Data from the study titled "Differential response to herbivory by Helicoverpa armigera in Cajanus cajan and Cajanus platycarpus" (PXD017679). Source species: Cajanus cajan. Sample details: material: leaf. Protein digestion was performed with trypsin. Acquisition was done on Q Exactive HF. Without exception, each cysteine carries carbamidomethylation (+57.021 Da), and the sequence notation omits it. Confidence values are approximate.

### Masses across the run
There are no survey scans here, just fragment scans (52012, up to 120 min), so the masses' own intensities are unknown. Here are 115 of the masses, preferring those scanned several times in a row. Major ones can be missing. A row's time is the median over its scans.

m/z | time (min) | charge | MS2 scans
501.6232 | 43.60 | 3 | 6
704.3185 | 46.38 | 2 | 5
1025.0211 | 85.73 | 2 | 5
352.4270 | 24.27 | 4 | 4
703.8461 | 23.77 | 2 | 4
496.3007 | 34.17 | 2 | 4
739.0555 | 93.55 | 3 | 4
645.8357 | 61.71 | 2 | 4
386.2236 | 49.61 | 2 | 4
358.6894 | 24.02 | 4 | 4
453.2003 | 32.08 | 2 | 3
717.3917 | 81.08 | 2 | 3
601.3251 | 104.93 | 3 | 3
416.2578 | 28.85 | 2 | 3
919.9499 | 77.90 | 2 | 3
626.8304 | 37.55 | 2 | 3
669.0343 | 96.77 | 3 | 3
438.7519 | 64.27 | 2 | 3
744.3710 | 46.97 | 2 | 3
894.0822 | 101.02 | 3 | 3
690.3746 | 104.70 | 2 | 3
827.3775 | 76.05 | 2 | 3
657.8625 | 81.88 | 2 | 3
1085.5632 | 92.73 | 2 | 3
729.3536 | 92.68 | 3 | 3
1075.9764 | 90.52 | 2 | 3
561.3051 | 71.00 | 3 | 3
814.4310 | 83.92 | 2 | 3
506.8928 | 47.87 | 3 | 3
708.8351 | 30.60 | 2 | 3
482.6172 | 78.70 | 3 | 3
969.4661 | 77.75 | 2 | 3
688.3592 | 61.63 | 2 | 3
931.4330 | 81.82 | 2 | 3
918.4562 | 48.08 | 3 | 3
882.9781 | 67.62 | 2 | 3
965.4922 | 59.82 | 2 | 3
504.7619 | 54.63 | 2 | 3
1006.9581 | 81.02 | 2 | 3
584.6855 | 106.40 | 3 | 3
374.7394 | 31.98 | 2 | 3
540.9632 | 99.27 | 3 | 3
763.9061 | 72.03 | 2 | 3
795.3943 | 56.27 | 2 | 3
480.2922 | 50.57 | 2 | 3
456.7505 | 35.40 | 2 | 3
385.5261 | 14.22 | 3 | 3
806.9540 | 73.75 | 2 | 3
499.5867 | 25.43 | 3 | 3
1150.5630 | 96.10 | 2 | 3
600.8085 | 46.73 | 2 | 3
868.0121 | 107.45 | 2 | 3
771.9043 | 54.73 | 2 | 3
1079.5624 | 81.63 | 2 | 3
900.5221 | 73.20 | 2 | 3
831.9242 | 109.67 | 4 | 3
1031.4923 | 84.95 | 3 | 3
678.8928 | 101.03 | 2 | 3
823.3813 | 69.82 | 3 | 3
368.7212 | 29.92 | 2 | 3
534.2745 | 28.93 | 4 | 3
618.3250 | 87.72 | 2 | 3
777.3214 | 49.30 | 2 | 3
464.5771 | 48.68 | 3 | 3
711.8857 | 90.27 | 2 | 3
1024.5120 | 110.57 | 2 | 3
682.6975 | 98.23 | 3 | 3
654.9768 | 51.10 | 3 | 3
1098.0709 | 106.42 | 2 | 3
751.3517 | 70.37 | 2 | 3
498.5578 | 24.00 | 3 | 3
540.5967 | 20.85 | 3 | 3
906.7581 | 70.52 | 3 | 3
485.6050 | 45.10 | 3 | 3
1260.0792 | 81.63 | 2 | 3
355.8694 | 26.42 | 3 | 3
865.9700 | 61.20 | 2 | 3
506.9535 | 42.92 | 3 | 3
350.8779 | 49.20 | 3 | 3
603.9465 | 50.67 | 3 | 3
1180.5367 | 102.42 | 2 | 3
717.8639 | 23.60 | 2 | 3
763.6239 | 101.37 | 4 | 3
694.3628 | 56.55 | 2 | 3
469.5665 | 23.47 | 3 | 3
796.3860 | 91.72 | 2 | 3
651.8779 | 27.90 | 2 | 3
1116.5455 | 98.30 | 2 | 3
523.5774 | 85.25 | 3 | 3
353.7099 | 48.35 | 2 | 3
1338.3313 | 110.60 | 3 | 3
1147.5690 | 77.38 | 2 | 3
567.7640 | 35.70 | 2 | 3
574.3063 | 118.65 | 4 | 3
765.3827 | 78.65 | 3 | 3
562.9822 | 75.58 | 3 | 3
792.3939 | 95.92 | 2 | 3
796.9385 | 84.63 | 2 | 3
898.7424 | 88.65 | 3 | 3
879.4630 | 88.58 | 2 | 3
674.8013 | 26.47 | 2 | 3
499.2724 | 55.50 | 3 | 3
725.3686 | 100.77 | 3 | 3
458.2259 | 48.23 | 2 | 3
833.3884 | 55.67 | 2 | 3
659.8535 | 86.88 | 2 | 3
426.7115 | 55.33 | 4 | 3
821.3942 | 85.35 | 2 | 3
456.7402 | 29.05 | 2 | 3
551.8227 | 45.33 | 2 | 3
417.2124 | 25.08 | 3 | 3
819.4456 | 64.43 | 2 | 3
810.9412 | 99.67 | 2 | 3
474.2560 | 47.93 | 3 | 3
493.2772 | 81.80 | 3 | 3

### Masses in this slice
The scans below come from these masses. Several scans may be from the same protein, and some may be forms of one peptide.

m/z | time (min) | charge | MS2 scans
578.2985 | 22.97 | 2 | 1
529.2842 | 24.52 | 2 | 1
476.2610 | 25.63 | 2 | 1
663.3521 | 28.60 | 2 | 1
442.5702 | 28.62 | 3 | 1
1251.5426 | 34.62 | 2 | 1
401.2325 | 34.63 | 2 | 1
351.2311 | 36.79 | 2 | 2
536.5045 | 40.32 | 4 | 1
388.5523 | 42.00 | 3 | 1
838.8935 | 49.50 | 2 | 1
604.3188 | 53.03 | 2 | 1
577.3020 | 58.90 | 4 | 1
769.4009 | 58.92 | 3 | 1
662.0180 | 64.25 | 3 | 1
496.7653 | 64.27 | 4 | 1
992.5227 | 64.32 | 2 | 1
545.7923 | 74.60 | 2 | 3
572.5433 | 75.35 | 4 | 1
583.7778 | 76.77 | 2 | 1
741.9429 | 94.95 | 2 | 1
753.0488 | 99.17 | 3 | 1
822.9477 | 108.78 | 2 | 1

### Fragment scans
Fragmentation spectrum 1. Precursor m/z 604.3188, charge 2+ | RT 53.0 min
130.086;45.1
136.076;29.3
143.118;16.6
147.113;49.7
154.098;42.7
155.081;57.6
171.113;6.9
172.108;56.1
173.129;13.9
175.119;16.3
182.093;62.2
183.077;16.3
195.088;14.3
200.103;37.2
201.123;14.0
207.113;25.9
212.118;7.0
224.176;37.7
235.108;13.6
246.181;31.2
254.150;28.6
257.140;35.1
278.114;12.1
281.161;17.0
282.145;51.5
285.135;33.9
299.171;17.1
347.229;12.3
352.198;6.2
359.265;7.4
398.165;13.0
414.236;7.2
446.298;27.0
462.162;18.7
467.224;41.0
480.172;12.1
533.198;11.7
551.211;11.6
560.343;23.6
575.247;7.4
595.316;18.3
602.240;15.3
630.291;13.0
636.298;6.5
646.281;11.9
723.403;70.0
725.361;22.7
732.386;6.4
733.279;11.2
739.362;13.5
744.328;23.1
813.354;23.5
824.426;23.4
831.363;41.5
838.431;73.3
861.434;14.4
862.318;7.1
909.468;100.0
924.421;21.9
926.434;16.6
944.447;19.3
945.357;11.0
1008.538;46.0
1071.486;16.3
Interpretation: QAVADYNSLVK (99%)
Peak assignments:
y8	909.468
y7	838.431
y6	723.403
b2-H2O	182.093
a2	172.108
b3-NH3	282.145
y1	147.113
y9	1008.538
y1-NH3	130.086
b8-H2O	831.363
b5-H2O	467.224
b2	200.103
y2	246.181
Y immonium	136.076
y4	446.298
y5	560.343
b7-H2O	744.328
b9-H2O	944.447
precursor-H2O²⁺	595.316
b3	299.171
b3-H2O	281.161
internal-AV-CO	143.118
b2-NH3	183.077
internal-SL	201.123
internal-SL-CO	173.129
b6-H2O	630.291
internal-DYNS	480.172
internal-YN	278.114
y3	359.265
internal-NSLV	414.236
internal-AV	171.113
b4-H2O	352.198

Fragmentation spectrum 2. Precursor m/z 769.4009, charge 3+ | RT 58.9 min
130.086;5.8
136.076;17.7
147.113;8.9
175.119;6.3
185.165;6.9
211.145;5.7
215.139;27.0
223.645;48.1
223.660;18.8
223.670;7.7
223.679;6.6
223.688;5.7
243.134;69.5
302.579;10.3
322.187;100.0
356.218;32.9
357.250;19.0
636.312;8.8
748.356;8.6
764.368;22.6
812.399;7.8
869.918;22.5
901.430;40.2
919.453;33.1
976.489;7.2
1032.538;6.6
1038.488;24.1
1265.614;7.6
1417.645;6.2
Interpretation: IELLVDKTENLHHQAQDFR (99%)
Peak assignments:
y2	322.187
b2	243.134
y7	901.430
y15²⁺	919.453
b3	356.218
a2	215.139
y8	1038.488
y6	764.368
y14²⁺	869.918
y5	636.312
y12²⁺	748.356
y13²⁺	812.399
y10	1265.614
y17²⁺	1032.538
y1	175.119

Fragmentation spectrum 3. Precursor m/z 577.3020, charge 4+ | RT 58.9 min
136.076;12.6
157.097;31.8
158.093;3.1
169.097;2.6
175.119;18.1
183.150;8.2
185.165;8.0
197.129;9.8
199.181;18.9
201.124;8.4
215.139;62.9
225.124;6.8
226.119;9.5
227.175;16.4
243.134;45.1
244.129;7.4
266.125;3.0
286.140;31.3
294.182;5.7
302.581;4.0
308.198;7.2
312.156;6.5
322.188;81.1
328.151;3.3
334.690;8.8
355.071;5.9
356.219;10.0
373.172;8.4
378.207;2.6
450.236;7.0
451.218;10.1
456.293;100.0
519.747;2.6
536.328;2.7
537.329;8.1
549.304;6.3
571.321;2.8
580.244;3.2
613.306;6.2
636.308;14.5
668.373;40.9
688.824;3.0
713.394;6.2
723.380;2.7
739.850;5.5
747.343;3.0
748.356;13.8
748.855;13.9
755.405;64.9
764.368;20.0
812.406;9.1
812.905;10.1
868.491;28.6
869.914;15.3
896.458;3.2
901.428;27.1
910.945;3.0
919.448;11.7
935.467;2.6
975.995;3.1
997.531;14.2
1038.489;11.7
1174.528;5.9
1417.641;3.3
The same neutral mass as scan 2, at another charge and at about the same time. The peaks in common include scan 2's y5, y6, y7, y8, y12²⁺, y13²⁺, y14²⁺ and y15²⁺.
Interpretation: IELLVDKTENLHHQAQDFR (99%)
Peak assignments:
y2	322.188
a2	215.139
b2	243.134
y7	901.428
y6	764.368
internal-LL-CO	199.181
y1	175.119
internal-LL	227.175
y14²⁺	869.914
y5	636.308
y12²⁺+i	748.855
y12²⁺	748.356
y8	1038.489
y15²⁺	919.448
y13²⁺+i	812.905
y7²⁺	451.218
b3	356.219
y13²⁺	812.406
internal-DK	244.129
b2-H2O	225.124
y15³⁺	613.306
y16²⁺	975.995
y1-NH3	158.093
y15-NH3²⁺	910.945
internal-HQ	266.125
y11-H2O²⁺	688.824
y6-NH3	747.343
y8²⁺	519.747

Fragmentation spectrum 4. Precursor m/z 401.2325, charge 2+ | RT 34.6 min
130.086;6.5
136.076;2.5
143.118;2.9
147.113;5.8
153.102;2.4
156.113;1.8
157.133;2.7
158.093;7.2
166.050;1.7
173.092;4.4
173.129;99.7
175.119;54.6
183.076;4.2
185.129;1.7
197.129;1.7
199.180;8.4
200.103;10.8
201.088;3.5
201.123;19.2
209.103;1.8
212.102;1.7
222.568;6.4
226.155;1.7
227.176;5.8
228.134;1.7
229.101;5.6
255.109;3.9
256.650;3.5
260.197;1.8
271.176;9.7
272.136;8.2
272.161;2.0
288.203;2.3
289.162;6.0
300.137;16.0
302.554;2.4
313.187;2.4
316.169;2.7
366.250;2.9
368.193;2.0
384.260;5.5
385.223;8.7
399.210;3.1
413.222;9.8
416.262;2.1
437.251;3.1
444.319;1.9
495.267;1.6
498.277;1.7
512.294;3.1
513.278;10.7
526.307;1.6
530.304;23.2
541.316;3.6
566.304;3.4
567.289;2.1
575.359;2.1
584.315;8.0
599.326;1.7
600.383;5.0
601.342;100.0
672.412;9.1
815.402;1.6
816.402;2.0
Interpretation: SLAQINR (25%)
Peak assignments:
y5	601.342
a2	173.129
y1	175.119
y4	530.304
b2	201.123
internal-AQ	200.103
y4-NH3	513.278
y3-NH3	385.223
y2-NH3	272.136
y5-NH3	584.315
y1-NH3	158.093
y2	289.162
y4-H2O	512.294
internal-LA-CO	157.133
internal-LAQ	313.187
b3	272.161
internal-LA	185.129
internal-IN	228.134
Likely co-fragmented peptide: VDGIDTTVSHR, charge 3, m/z 400.54; its peaks: y3 399.210, y4 498.277, y5 599.326, y7 815.402

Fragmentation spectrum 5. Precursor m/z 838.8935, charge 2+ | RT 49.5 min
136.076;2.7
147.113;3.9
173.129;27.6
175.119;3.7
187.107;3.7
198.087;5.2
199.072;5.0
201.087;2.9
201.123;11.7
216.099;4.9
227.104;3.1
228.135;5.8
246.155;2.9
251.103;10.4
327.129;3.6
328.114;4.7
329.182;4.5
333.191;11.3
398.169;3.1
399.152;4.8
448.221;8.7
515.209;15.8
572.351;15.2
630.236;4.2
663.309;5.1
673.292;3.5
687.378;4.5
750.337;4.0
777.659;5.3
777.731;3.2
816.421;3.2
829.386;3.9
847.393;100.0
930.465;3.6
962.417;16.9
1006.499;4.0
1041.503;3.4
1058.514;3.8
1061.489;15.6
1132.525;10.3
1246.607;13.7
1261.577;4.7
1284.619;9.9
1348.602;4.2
Interpretation: TVQSEAVDPSSQDWK (99%)
Peak assignments:
y7	847.393
a2	173.129
y8	962.417
internal-PSSQD	515.209
y9	1061.489
b2	201.123
y2	333.191
y10	1132.525
y3	448.221
internal-VQ	228.135
internal-QS-H2O	198.087
y5	663.309
internal-QS	216.099
y11	1261.577
b3	329.182
y12	1348.602
y6	750.337
y7-H2O	829.386
y1	147.113
internal-EA	201.087

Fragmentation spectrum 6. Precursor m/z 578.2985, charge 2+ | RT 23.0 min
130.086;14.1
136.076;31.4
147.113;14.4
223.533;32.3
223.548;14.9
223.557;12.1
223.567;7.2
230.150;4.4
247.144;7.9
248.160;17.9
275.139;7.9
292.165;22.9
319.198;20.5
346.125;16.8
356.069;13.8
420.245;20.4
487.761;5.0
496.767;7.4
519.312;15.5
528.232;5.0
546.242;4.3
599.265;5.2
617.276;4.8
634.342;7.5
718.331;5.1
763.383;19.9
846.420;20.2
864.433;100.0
Interpretation: YKTEDVTATK (99%)
Peak assignments:
y8	864.433
Y immonium	136.076
b2	292.165
y3	319.198
y4	420.245
y8-H2O	846.420
y7	763.383
y2	248.160
internal-TED	346.125
y5	519.312
y1	147.113
y1-NH3	130.086
b2-NH3	275.139
y6	634.342
y9²⁺	496.767
y9-H2O²⁺	487.761
y2-H2O	230.150

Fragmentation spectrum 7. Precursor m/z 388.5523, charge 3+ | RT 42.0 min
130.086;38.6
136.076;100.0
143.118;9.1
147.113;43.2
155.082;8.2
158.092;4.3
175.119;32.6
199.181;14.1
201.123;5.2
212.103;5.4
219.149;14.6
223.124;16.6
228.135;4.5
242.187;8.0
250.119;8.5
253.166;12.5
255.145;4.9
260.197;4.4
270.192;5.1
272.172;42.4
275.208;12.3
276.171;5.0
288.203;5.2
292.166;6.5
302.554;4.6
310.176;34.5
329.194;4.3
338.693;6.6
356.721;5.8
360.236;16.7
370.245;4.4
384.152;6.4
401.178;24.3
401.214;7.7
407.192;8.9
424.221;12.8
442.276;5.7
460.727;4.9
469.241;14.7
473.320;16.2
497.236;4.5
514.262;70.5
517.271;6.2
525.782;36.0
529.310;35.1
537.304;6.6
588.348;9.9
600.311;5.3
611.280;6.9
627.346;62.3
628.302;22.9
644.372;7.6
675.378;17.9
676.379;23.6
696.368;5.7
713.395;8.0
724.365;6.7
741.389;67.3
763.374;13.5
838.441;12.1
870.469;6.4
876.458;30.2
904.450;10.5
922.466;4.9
Interpretation: LIREDLNYK (99%)
Peak assignments:
Y immonium	136.076
internal-IRED	514.262
b5	627.346
y1	147.113
y1-NH3	130.086
y8²⁺	525.782
y2	310.176
internal-RED	401.178
y7²⁺	469.241
a2	199.181
y3	424.221
y3-NH3	407.192
y4	537.304
y2-H2O	292.166
y8-NH3²⁺	517.271
y7-NH3²⁺	460.727

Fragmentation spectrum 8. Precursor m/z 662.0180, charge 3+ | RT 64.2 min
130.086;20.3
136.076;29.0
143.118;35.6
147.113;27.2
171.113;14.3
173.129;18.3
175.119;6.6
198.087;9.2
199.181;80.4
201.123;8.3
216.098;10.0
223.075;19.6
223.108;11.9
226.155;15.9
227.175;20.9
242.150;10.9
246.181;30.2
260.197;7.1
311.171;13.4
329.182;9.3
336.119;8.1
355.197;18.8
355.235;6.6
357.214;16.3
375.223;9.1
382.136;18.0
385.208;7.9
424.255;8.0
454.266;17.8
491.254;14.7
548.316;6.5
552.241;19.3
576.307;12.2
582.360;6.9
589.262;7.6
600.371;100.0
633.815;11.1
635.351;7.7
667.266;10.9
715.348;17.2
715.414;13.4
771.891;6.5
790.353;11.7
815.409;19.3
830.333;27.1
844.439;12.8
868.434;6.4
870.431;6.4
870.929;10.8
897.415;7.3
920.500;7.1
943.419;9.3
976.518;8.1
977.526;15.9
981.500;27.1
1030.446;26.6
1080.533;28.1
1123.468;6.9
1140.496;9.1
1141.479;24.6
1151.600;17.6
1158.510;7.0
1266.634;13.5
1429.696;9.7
Interpretation: LLQSIYDGLHEDPKEVK (99%)
Peak assignments:
y5	600.371
a2	199.181
internal-GL-CO	143.118
y2	246.181
Y immonium	136.076
y1	147.113
y8	981.500
b2	227.175
y1-NH3	130.086
y14²⁺	815.409
internal-PKE	355.197
internal-SI-CO	173.129
internal-HED	382.136
internal-PKEV	454.266
y10	1151.600
y12²⁺	715.348
y3-H2O	357.214
internal-PK	226.155
y8²⁺	491.254
internal-GL	171.113
y11	1266.634
internal-LQS-H2O	311.171
y7	844.439
y10²⁺	576.307
y11²⁺	633.815
internal-LQ	242.150
y15-NH3²⁺	870.929
internal-QS	216.098
y12	1429.696
internal-LQS	329.182
internal-QS-H2O	198.087
y3	375.223
internal-SI	201.123
internal-YDG	336.119
b4-H2O	424.255
y5-H2O	582.360
b3	355.235
y13²⁺	771.891
y15-H2O²⁺	870.431

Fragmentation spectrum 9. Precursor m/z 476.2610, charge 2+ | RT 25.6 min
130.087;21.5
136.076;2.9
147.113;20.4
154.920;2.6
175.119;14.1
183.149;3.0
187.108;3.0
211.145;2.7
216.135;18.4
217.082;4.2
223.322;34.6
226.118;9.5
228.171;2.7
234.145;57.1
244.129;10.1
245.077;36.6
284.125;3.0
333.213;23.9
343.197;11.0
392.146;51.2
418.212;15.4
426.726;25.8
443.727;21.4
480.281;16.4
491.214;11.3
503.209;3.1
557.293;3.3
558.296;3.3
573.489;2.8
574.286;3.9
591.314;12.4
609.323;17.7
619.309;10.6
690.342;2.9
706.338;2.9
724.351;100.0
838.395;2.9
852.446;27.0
Interpretation: VKDEFVSK (99%)
Peak assignments:
y6	724.351
y2	234.145
internal-DEF	392.146
internal-DE	245.077
y7	852.446
y7²⁺	426.726
y3	333.213
y1-NH3	130.087
y1	147.113
y2-H2O	216.135
y5	609.323
y4	480.281
y7-NH3²⁺	418.212
y5-H2O	591.314
internal-DEFV	491.214
b3	343.197
b5	619.309
internal-KD	244.129
internal-DE-CO	217.082
internal-VS	187.108
y6-H2O	706.338
b2	228.171
b2-NH3	211.145

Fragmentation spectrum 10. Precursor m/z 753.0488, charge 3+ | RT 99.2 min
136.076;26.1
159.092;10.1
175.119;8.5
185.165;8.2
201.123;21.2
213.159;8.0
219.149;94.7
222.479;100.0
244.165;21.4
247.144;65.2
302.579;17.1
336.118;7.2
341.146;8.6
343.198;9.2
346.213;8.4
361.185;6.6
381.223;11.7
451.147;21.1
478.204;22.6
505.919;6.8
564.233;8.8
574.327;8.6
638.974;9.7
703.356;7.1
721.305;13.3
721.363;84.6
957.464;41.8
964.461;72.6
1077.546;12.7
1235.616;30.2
Interpretation: FVVLDGYDISAIGWPQDHPK (90%)
Peak assignments:
a2	219.149
y6	721.363
y8	964.461
b2	247.144
y11	1235.616
Y immonium	136.076
internal-PQDH	478.204
y2	244.165
internal-IS	201.123
internal-DGYD	451.147
y9	1077.546
y3	381.223
W immonium	159.092
b5	574.327
internal-PQD	341.146
b3	346.213
internal-VL-CO	185.165
internal-VL	213.159
internal-DGY	336.118
y6-H2O	703.356
y6²⁺	361.185

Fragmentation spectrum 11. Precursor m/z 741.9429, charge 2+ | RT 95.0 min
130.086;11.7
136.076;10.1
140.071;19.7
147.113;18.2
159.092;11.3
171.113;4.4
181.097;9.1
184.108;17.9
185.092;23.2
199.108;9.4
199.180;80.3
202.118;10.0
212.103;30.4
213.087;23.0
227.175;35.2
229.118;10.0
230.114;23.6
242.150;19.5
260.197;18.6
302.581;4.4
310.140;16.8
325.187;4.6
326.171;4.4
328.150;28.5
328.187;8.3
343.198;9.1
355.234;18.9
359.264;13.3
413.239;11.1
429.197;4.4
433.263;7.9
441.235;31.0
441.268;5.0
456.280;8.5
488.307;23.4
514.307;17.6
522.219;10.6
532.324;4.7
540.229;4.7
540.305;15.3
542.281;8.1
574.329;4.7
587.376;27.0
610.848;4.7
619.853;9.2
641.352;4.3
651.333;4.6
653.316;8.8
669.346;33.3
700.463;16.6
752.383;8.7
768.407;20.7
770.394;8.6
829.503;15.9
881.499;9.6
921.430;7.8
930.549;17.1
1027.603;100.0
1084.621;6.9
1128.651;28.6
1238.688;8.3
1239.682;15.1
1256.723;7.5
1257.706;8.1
Interpretation: LLQTPTEIVEVLK (99%)
Peak assignments:
y9	1027.603
a2	199.180
b2	227.175
internal-PTEIVE	669.346
internal-PTEI	441.235
internal-QT-H2O	212.103
y10	1128.651
internal-PTE	328.150
y5	587.376
internal-QT	230.114
y4	488.307
internal-LQ	242.150
b3	355.234
y2	260.197
y1	147.113
y9²⁺	514.307
y8	930.549
internal-PTE-H2O	310.140
y6	700.463
y7	829.503
internal-PTEIV	540.305
y11-NH3	1239.682
y3	359.264
y1-NH3	130.086
internal-QT-CO	202.118
internal-VE	229.118
internal-TP	199.108
y11-H2O²⁺	619.853
internal-LQT	343.198
internal-TP-H2O	181.097
b4	456.280
internal-VEV	328.187
y11-H2O	1238.688
internal-IVEV	441.268
internal-LQT-H2O	325.187
internal-TP-CO	171.113
internal-TPTE	429.197

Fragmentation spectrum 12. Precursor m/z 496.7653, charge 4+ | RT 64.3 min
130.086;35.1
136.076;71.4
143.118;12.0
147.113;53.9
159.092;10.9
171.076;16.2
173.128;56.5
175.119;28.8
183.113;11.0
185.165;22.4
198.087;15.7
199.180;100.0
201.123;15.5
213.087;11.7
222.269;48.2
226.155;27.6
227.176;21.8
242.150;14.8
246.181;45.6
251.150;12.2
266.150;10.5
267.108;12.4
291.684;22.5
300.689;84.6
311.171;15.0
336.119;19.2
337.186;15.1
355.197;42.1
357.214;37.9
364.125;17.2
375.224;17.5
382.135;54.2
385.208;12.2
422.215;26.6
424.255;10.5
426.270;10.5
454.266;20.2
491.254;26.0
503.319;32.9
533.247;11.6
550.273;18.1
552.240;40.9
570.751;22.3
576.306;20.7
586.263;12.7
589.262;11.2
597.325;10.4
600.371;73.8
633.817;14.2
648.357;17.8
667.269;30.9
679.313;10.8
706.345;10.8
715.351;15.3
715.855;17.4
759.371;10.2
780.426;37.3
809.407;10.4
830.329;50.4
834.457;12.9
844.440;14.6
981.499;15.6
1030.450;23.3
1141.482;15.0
Same neutral mass as scan 8, in a different charge state and at about the same time. Recurring here: scan 8's y3, y5, y7, y8, y8²⁺, y10²⁺, y11²⁺ and y12²⁺.
Interpretation: LLQSIYDGLHEDPKEVK (99%)
Peak assignments:
a2	199.180
y5²⁺	300.689
y5	600.371
Y immonium	136.076
internal-SI-CO	173.128
internal-HED	382.135
y1	147.113
y2	246.181
internal-PKE	355.197
y3-H2O	357.214
y1-NH3	130.086
y4	503.319
internal-PK	226.155
y8²⁺	491.254
y5-H2O²⁺	291.684
b2	227.176
y10²⁺	576.306
internal-PKEV	454.266
internal-YDG	336.119
y3	375.224
y12²⁺+i	715.855
internal-HED-H2O	364.125
y8	981.499
internal-SI	201.123
y12²⁺	715.351
internal-PKE-H2O	337.186
internal-LQ	242.150
y7	844.440
y11²⁺	633.817
internal-HE	267.108
internal-LH	251.150
internal-DP	213.087
internal-SI-H2O	183.113
y12-H2O²⁺	706.345
b4-H2O	424.255

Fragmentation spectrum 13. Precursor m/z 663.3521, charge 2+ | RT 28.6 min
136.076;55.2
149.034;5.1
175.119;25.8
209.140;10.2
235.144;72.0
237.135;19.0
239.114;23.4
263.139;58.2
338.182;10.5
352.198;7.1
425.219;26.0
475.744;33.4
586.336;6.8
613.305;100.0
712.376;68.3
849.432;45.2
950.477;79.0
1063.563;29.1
Interpretation: VYITHVHTAER (99%)
Peak assignments:
y5	613.305
y8	950.477
a2	235.144
y6	712.376
b2	263.139
Y immonium	136.076
y7	849.432
y8²⁺	475.744
y9	1063.563
y7²⁺	425.219
y1	175.119
internal-TH	239.114
internal-HV	237.135
internal-THV	338.182
internal-HV-CO	209.140
internal-ITH	352.198

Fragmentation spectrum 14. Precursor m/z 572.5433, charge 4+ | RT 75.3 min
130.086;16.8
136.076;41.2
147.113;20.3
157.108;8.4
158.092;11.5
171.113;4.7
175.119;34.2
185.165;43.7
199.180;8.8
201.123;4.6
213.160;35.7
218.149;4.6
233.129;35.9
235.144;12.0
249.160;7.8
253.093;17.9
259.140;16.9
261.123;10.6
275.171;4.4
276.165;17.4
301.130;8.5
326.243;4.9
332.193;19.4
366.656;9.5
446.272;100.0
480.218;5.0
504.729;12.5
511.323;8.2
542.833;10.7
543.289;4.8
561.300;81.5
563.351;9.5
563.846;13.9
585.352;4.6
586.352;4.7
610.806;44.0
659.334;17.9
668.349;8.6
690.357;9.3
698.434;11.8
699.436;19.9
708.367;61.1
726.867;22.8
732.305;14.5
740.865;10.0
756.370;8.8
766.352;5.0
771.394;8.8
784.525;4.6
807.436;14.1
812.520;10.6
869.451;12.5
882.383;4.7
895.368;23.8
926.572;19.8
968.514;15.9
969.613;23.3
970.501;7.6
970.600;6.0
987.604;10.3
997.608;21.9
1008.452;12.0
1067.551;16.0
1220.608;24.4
Interpretation: VLIYHNEVHDPYVFDGLTR (99%)
Peak assignments:
y4	446.272
y5	561.300
y6	708.367
b10²⁺	610.806
a2	185.165
Y immonium	136.076
internal-PY-CO	233.129
b2	213.160
y1	175.119
b10	1220.608
internal-HD	253.093
b11²⁺	659.334
y2	276.165
y2-NH3	259.140
y9	1067.551
b8	968.514
y7	807.436
b7	869.451
y1-NH3	158.092
internal-PY	261.123
b12²⁺	740.865
y6-H2O	690.357
internal-YH	301.130
y1-H2O	157.108
y8	970.501
internal-HNEV	480.218
b3	326.243
y5-H2O	543.289
internal-GL	171.113

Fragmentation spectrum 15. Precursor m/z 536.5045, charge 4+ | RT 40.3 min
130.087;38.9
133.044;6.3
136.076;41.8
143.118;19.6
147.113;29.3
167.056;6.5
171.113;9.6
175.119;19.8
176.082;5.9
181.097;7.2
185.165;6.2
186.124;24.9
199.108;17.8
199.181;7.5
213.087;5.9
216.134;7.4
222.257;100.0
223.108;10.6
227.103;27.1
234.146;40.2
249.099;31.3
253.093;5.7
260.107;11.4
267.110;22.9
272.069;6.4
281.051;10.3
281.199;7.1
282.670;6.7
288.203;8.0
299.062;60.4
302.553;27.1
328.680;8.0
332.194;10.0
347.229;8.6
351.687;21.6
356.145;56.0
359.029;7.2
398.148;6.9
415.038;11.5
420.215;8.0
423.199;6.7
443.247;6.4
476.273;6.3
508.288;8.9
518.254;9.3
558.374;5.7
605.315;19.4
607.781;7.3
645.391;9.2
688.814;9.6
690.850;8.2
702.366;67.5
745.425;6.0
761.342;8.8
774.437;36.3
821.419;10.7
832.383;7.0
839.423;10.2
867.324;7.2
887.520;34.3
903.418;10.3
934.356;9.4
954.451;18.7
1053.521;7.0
Interpretation: LKEHMQYCVDHPEEISK (99%)
Peak assignments:
y6	702.366
internal-PEE	356.145
Y immonium	136.076
y2	234.146
y1-NH3	130.087
y1	147.113
y6²⁺	351.687
y5	605.315
y8	954.451
y7-H2O	821.419
y7	839.423
y11²⁺	688.814
y9-H2O²⁺	518.254
b4	508.288
b12-NH3²⁺	761.342
y3	347.229
y7²⁺	420.215
y2-H2O	216.134
y9	1053.521
internal-EHM	398.148
y4	476.273
C(cam) immonium	133.044
Likely co-fragmented peptide: GKIEVTIAGGK, charge 2, m/z 536.82; its peaks: b2 186.124, y4 332.194, y7 645.391, y8 774.437, y9 887.520

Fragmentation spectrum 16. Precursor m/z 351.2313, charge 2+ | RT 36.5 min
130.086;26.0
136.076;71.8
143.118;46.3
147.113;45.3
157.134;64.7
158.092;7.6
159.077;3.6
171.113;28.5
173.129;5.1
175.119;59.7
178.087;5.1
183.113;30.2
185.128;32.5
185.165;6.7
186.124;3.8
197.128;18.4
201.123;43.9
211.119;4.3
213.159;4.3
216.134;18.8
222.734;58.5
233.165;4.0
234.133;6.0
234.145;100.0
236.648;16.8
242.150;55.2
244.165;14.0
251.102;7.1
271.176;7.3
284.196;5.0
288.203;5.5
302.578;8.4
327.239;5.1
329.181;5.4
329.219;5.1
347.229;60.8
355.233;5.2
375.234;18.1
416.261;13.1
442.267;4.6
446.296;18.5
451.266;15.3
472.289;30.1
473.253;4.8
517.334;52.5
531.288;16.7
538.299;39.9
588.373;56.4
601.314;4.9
Interpretation: LAAVISK (95%)
Peak assignments:
y2	234.145
a2	157.134
y3	347.229
y6	588.373
internal-AAV	242.150
y5	517.334
internal-AV-CO	143.118
y1	147.113
internal-IS	201.123
b2	185.128
internal-IS-H2O	183.113
internal-AV	171.113
y1-NH3	130.086
y2-H2O	216.134
y4	446.296
internal-VI-CO	185.165
b4	355.233
internal-IS-CO	173.129
y3-H2O	329.219
a4	327.239
internal-AVI	284.196
internal-VI	213.159

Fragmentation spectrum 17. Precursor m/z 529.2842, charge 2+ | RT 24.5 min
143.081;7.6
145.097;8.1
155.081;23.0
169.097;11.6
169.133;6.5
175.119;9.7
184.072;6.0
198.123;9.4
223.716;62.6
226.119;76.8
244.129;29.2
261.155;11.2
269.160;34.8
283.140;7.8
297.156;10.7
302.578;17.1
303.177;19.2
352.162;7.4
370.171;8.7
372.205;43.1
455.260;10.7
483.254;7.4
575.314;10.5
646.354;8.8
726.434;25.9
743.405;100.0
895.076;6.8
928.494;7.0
Interpretation: AATAPANSLNK (99%)
Peak assignments:
y7	743.405
b3-H2O	226.119
y7²⁺	372.205
b3	244.129
internal-AP	169.097
y2	261.155
a6	455.260
b4-H2O	297.156
y5	575.314
y6	646.354
internal-PANS	370.171
internal-PAN	283.140
b2	143.081
b6	483.254

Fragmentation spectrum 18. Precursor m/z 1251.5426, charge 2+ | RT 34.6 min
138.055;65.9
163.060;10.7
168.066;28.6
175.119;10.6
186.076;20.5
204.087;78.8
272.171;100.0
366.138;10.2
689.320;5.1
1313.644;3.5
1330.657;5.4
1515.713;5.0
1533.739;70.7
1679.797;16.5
Interpretation: no confident match

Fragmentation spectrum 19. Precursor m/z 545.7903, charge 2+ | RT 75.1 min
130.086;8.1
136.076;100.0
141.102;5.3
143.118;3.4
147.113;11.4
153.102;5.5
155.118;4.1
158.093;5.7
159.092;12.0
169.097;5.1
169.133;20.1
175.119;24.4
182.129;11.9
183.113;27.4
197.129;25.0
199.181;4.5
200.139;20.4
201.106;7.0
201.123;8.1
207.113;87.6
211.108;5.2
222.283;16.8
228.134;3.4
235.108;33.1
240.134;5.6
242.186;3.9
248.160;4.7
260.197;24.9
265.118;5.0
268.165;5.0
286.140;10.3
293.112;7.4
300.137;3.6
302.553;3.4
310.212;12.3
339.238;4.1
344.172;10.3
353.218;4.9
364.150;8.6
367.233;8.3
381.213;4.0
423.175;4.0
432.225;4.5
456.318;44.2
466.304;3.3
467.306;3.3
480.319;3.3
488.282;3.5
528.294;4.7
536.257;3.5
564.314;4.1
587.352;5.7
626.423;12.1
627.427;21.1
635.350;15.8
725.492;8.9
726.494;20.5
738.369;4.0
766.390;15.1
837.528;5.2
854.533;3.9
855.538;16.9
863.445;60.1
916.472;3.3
Interpretation: QVPMAFLER (90%)
Peak assignments:
y7	863.445
y1	175.119
a2	200.139
y5	635.350
y6	766.390
y1-NH3	158.093
b2-NH3	211.108
y7²⁺	432.225
y4	564.314
b2	228.134
Likely co-fragmented peptide: AYEVGLPVIK, charge 2, m/z 544.82; its peaks: y1 147.113, b2 235.108, y2 260.197, b3 364.150, y4 456.318, y6 626.423, y7 725.492, y8 854.533

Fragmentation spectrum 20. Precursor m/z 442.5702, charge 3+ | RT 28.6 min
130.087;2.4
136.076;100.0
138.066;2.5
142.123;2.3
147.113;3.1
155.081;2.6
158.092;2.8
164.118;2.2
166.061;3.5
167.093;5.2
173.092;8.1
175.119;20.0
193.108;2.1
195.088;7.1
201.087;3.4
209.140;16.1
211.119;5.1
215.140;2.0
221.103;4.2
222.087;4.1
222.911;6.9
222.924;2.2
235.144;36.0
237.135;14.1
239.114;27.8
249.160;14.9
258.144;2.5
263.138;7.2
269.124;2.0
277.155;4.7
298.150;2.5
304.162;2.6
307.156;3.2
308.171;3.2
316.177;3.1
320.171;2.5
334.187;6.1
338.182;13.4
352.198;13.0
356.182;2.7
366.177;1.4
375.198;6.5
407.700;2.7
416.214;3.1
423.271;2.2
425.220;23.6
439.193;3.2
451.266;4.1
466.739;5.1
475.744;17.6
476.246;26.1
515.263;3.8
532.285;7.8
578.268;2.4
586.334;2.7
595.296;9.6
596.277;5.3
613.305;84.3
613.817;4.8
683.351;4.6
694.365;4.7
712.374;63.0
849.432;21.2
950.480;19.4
Same neutral mass as scan 13, in a different charge state and at about the same time. Shared peaks include that scan's b2, y1, y5, y6, y7, y7²⁺, y8 and y8²⁺.
Interpretation: VYITHVHTAER (99%)
Peak assignments:
Y immonium	136.076
y5	613.305
y6	712.374
a2	235.144
internal-TH	239.114
y4	476.246
y7²⁺	425.220
y7	849.432
y1	175.119
y8	950.480
y8²⁺	475.744
internal-HV-CO	209.140
internal-YI-CO	249.160
internal-HV	237.135
internal-THV	338.182
internal-ITH	352.198
y5-H2O	595.296
internal-TA	173.092
y9²⁺	532.285
b2	263.138
y3	375.198
internal-ITH-H2O	334.187
y5-NH3	596.277
y8-H2O²⁺	466.739
internal-TH-CO	211.119
y10²⁺	613.817
internal-YI	277.155
y6-H2O	694.365
internal-TH-H2O	221.103
internal-ITHV	451.266
internal-YITH	515.263
internal-AE	201.087
internal-HTAE	439.193
y5²⁺	307.156
y7-H2O²⁺	416.214
y1-NH3	158.092
y2	304.162
internal-TA-H2O	155.081
internal-THV-H2O	320.171
y5-H2O²⁺	298.150
internal-IT	215.140

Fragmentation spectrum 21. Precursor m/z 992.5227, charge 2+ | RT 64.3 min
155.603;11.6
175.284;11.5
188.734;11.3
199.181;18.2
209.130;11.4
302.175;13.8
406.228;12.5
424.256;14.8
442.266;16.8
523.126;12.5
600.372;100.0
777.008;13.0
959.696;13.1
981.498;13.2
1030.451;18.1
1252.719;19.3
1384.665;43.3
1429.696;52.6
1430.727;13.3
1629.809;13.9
The same neutral mass as scan 8, in a different charge state and at about the same time. Recurring here: scan 8's y5, y8 and y12.
Interpretation: LLQSIYDGLHEDPKEVK (90%)
Peak assignments:
y5	600.372
y12	1429.696
b12	1384.665
a2	199.181
b4	442.266
b4-H2O	424.256
y14	1629.809
y8	981.498

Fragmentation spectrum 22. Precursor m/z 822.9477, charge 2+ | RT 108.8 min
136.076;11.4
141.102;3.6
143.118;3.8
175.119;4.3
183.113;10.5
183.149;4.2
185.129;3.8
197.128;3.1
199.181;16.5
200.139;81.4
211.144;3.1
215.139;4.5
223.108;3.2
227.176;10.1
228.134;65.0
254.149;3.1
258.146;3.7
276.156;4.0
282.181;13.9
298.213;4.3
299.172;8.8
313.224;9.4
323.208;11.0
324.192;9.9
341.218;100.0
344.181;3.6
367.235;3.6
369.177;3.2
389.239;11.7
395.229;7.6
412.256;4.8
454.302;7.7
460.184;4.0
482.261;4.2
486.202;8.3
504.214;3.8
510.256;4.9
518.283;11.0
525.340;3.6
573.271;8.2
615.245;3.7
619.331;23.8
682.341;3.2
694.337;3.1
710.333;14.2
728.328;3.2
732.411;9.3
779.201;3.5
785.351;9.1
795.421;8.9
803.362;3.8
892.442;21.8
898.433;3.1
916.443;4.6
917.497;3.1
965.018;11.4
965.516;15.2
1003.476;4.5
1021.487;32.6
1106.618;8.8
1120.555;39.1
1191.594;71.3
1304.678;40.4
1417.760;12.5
Interpretation: NLLIAVECITELEK (99%)
Peak assignments:
b3	341.218
a2	200.139
y10	1191.594
b2	228.134
y11	1304.678
y9	1120.555
y8	1021.487
y5	619.331
y7	892.442
internal-LL-CO	199.181
y12	1417.760
y3	389.239
b3-H2O	323.208
y4	518.283
internal-LL	227.176
b3-NH3	324.192
a3	313.224
y6	732.411
b4	454.302
internal-IT	215.139
y8-H2O	1003.476
internal-LIA	298.213
y2	276.156
internal-AVEC	460.184
internal-ECIT	504.214
internal-IA	185.129
y2-H2O	258.146
internal-ITE	344.181
b5	525.340
internal-IT-H2O	197.128

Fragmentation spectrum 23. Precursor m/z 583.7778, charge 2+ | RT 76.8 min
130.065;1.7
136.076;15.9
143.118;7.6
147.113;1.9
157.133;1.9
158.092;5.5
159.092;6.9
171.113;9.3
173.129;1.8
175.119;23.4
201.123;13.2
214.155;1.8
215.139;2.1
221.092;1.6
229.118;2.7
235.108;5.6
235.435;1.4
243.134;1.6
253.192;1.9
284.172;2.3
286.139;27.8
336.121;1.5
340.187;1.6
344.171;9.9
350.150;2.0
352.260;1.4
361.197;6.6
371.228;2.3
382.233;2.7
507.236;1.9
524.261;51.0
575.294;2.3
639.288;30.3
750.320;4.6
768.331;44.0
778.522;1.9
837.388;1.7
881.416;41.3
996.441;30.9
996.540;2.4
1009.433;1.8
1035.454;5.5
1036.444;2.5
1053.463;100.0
Interpretation: IGDLEDYWR (99%)
Peak assignments:
y8	1053.463
y3	524.261
y5	768.331
y6	881.416
y7	996.441
y4	639.288
b3	286.139
y1	175.119
Y immonium	136.076
internal-DL-CO	201.123
y2-NH3	344.171
b2	171.113
a2	143.118
W immonium	159.092
y2	361.197
y8-H2O	1035.454
y1-NH3	158.092
y5-H2O	750.320
internal-DL	229.118
y8-NH3	1036.444
internal-LE-CO	215.139
internal-YW	350.150
y3-NH3	507.236
internal-LE	243.134

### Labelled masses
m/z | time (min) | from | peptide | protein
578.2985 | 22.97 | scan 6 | YKTEDVTATK | RNA helicase (A0A151TBJ5)
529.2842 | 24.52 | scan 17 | AATAPANSLNK | Vesicle-associated membrane protein 726 family (A0A151REI9)
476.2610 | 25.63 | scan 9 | VKDEFVSK | Vesicle-associated membrane protein 726 family (A0A151REI9)
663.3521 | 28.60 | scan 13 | VYITHVHTAER | Protein SIEVE ELEMENT OCCLUSION B (A0A151RV10)
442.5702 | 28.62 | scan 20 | VYITHVHTAER | Protein SIEVE ELEMENT OCCLUSION B (A0A151RV10)
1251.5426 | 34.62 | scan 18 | no label | -
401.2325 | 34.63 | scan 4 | SLAQINR (only a guess) | Protein SIEVE ELEMENT OCCLUSION B (A0A151RV10), if the peptide is right
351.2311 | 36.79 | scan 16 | LAAVISK | Protein SIEVE ELEMENT OCCLUSION B (A0A151RV10)
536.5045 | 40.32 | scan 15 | LKEHMQYCVDHPEEISK | Vesicle-associated membrane protein 726 family (A0A151REI9)
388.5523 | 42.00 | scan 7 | LIREDLNYK | Protein SIEVE ELEMENT OCCLUSION B (A0A151RV10)
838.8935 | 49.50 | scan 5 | TVQSEAVDPSSQDWK | RNA helicase (A0A151TBJ5)
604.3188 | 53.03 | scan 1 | QAVADYNSLVK | Protein SIEVE ELEMENT OCCLUSION B (A0A151RV10)
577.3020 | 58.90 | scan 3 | IELLVDKTENLHHQAQDFR | a variant or close relative of Vesicle-associated membrane protein 726 family (A0A151REI9)
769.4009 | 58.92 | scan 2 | IELLVDKTENLHHQAQDFR | a variant or close relative of Vesicle-associated membrane protein 726 family (A0A151REI9)
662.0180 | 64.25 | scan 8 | LLQSIYDGLHEDPKEVK | Protein SIEVE ELEMENT OCCLUSION B (A0A151RV10)
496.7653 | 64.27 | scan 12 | LLQSIYDGLHEDPKEVK | Protein SIEVE ELEMENT OCCLUSION B (A0A151RV10)
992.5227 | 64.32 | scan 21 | LLQSIYDGLHEDPKEVK | Protein SIEVE ELEMENT OCCLUSION B (A0A151RV10)
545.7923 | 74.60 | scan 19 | QVPMAFLER | Vesicle-associated membrane protein 726 family (A0A151REI9)
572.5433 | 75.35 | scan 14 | VLIYHNEVHDPYVFDGLTR | Protein SIEVE ELEMENT OCCLUSION B (A0A151RV10)
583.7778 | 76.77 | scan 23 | IGDLEDYWR | Protein SIEVE ELEMENT OCCLUSION B (A0A151RV10)
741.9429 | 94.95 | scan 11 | LLQTPTEIVEVLK | Protein SIEVE ELEMENT OCCLUSION B (A0A151RV10)
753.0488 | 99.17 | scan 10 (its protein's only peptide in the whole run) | FVVLDGYDISAIGWPQDHPK | Manganese-dependent ADP-ribose/CDP-alcohol diphosphatase (A0A151QX45) (rests on one peptide)
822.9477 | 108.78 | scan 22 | NLLIAVECITELEK | Protein SIEVE ELEMENT OCCLUSION B (A0A151RV10)

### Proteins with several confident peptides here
- Scans 1, 7, 8, 11, 12, 13, 14, 16, 20, 21, 22 and 23: 9 peptides of Protein SIEVE ELEMENT OCCLUSION B (KK1_032016, A0A151RV10). These scans cover residues 32-42, 174-198, 257-263, 275-283, 287-318, 347-363 and 412-420 of its 695 residues. Scan 4 may belong here too.
- Scans 2, 3, 9, 15, 17 and 19: 5 peptides of Vesicle-associated membrane protein 726 family (KK1_037595, A0A151REI9) or of its close relatives.
- Scans 5 and 6: 2 peptides of RNA helicase (KK1_019017, A0A151TBJ5). These scans cover residues 105-119 and 131-140 of its 516 residues.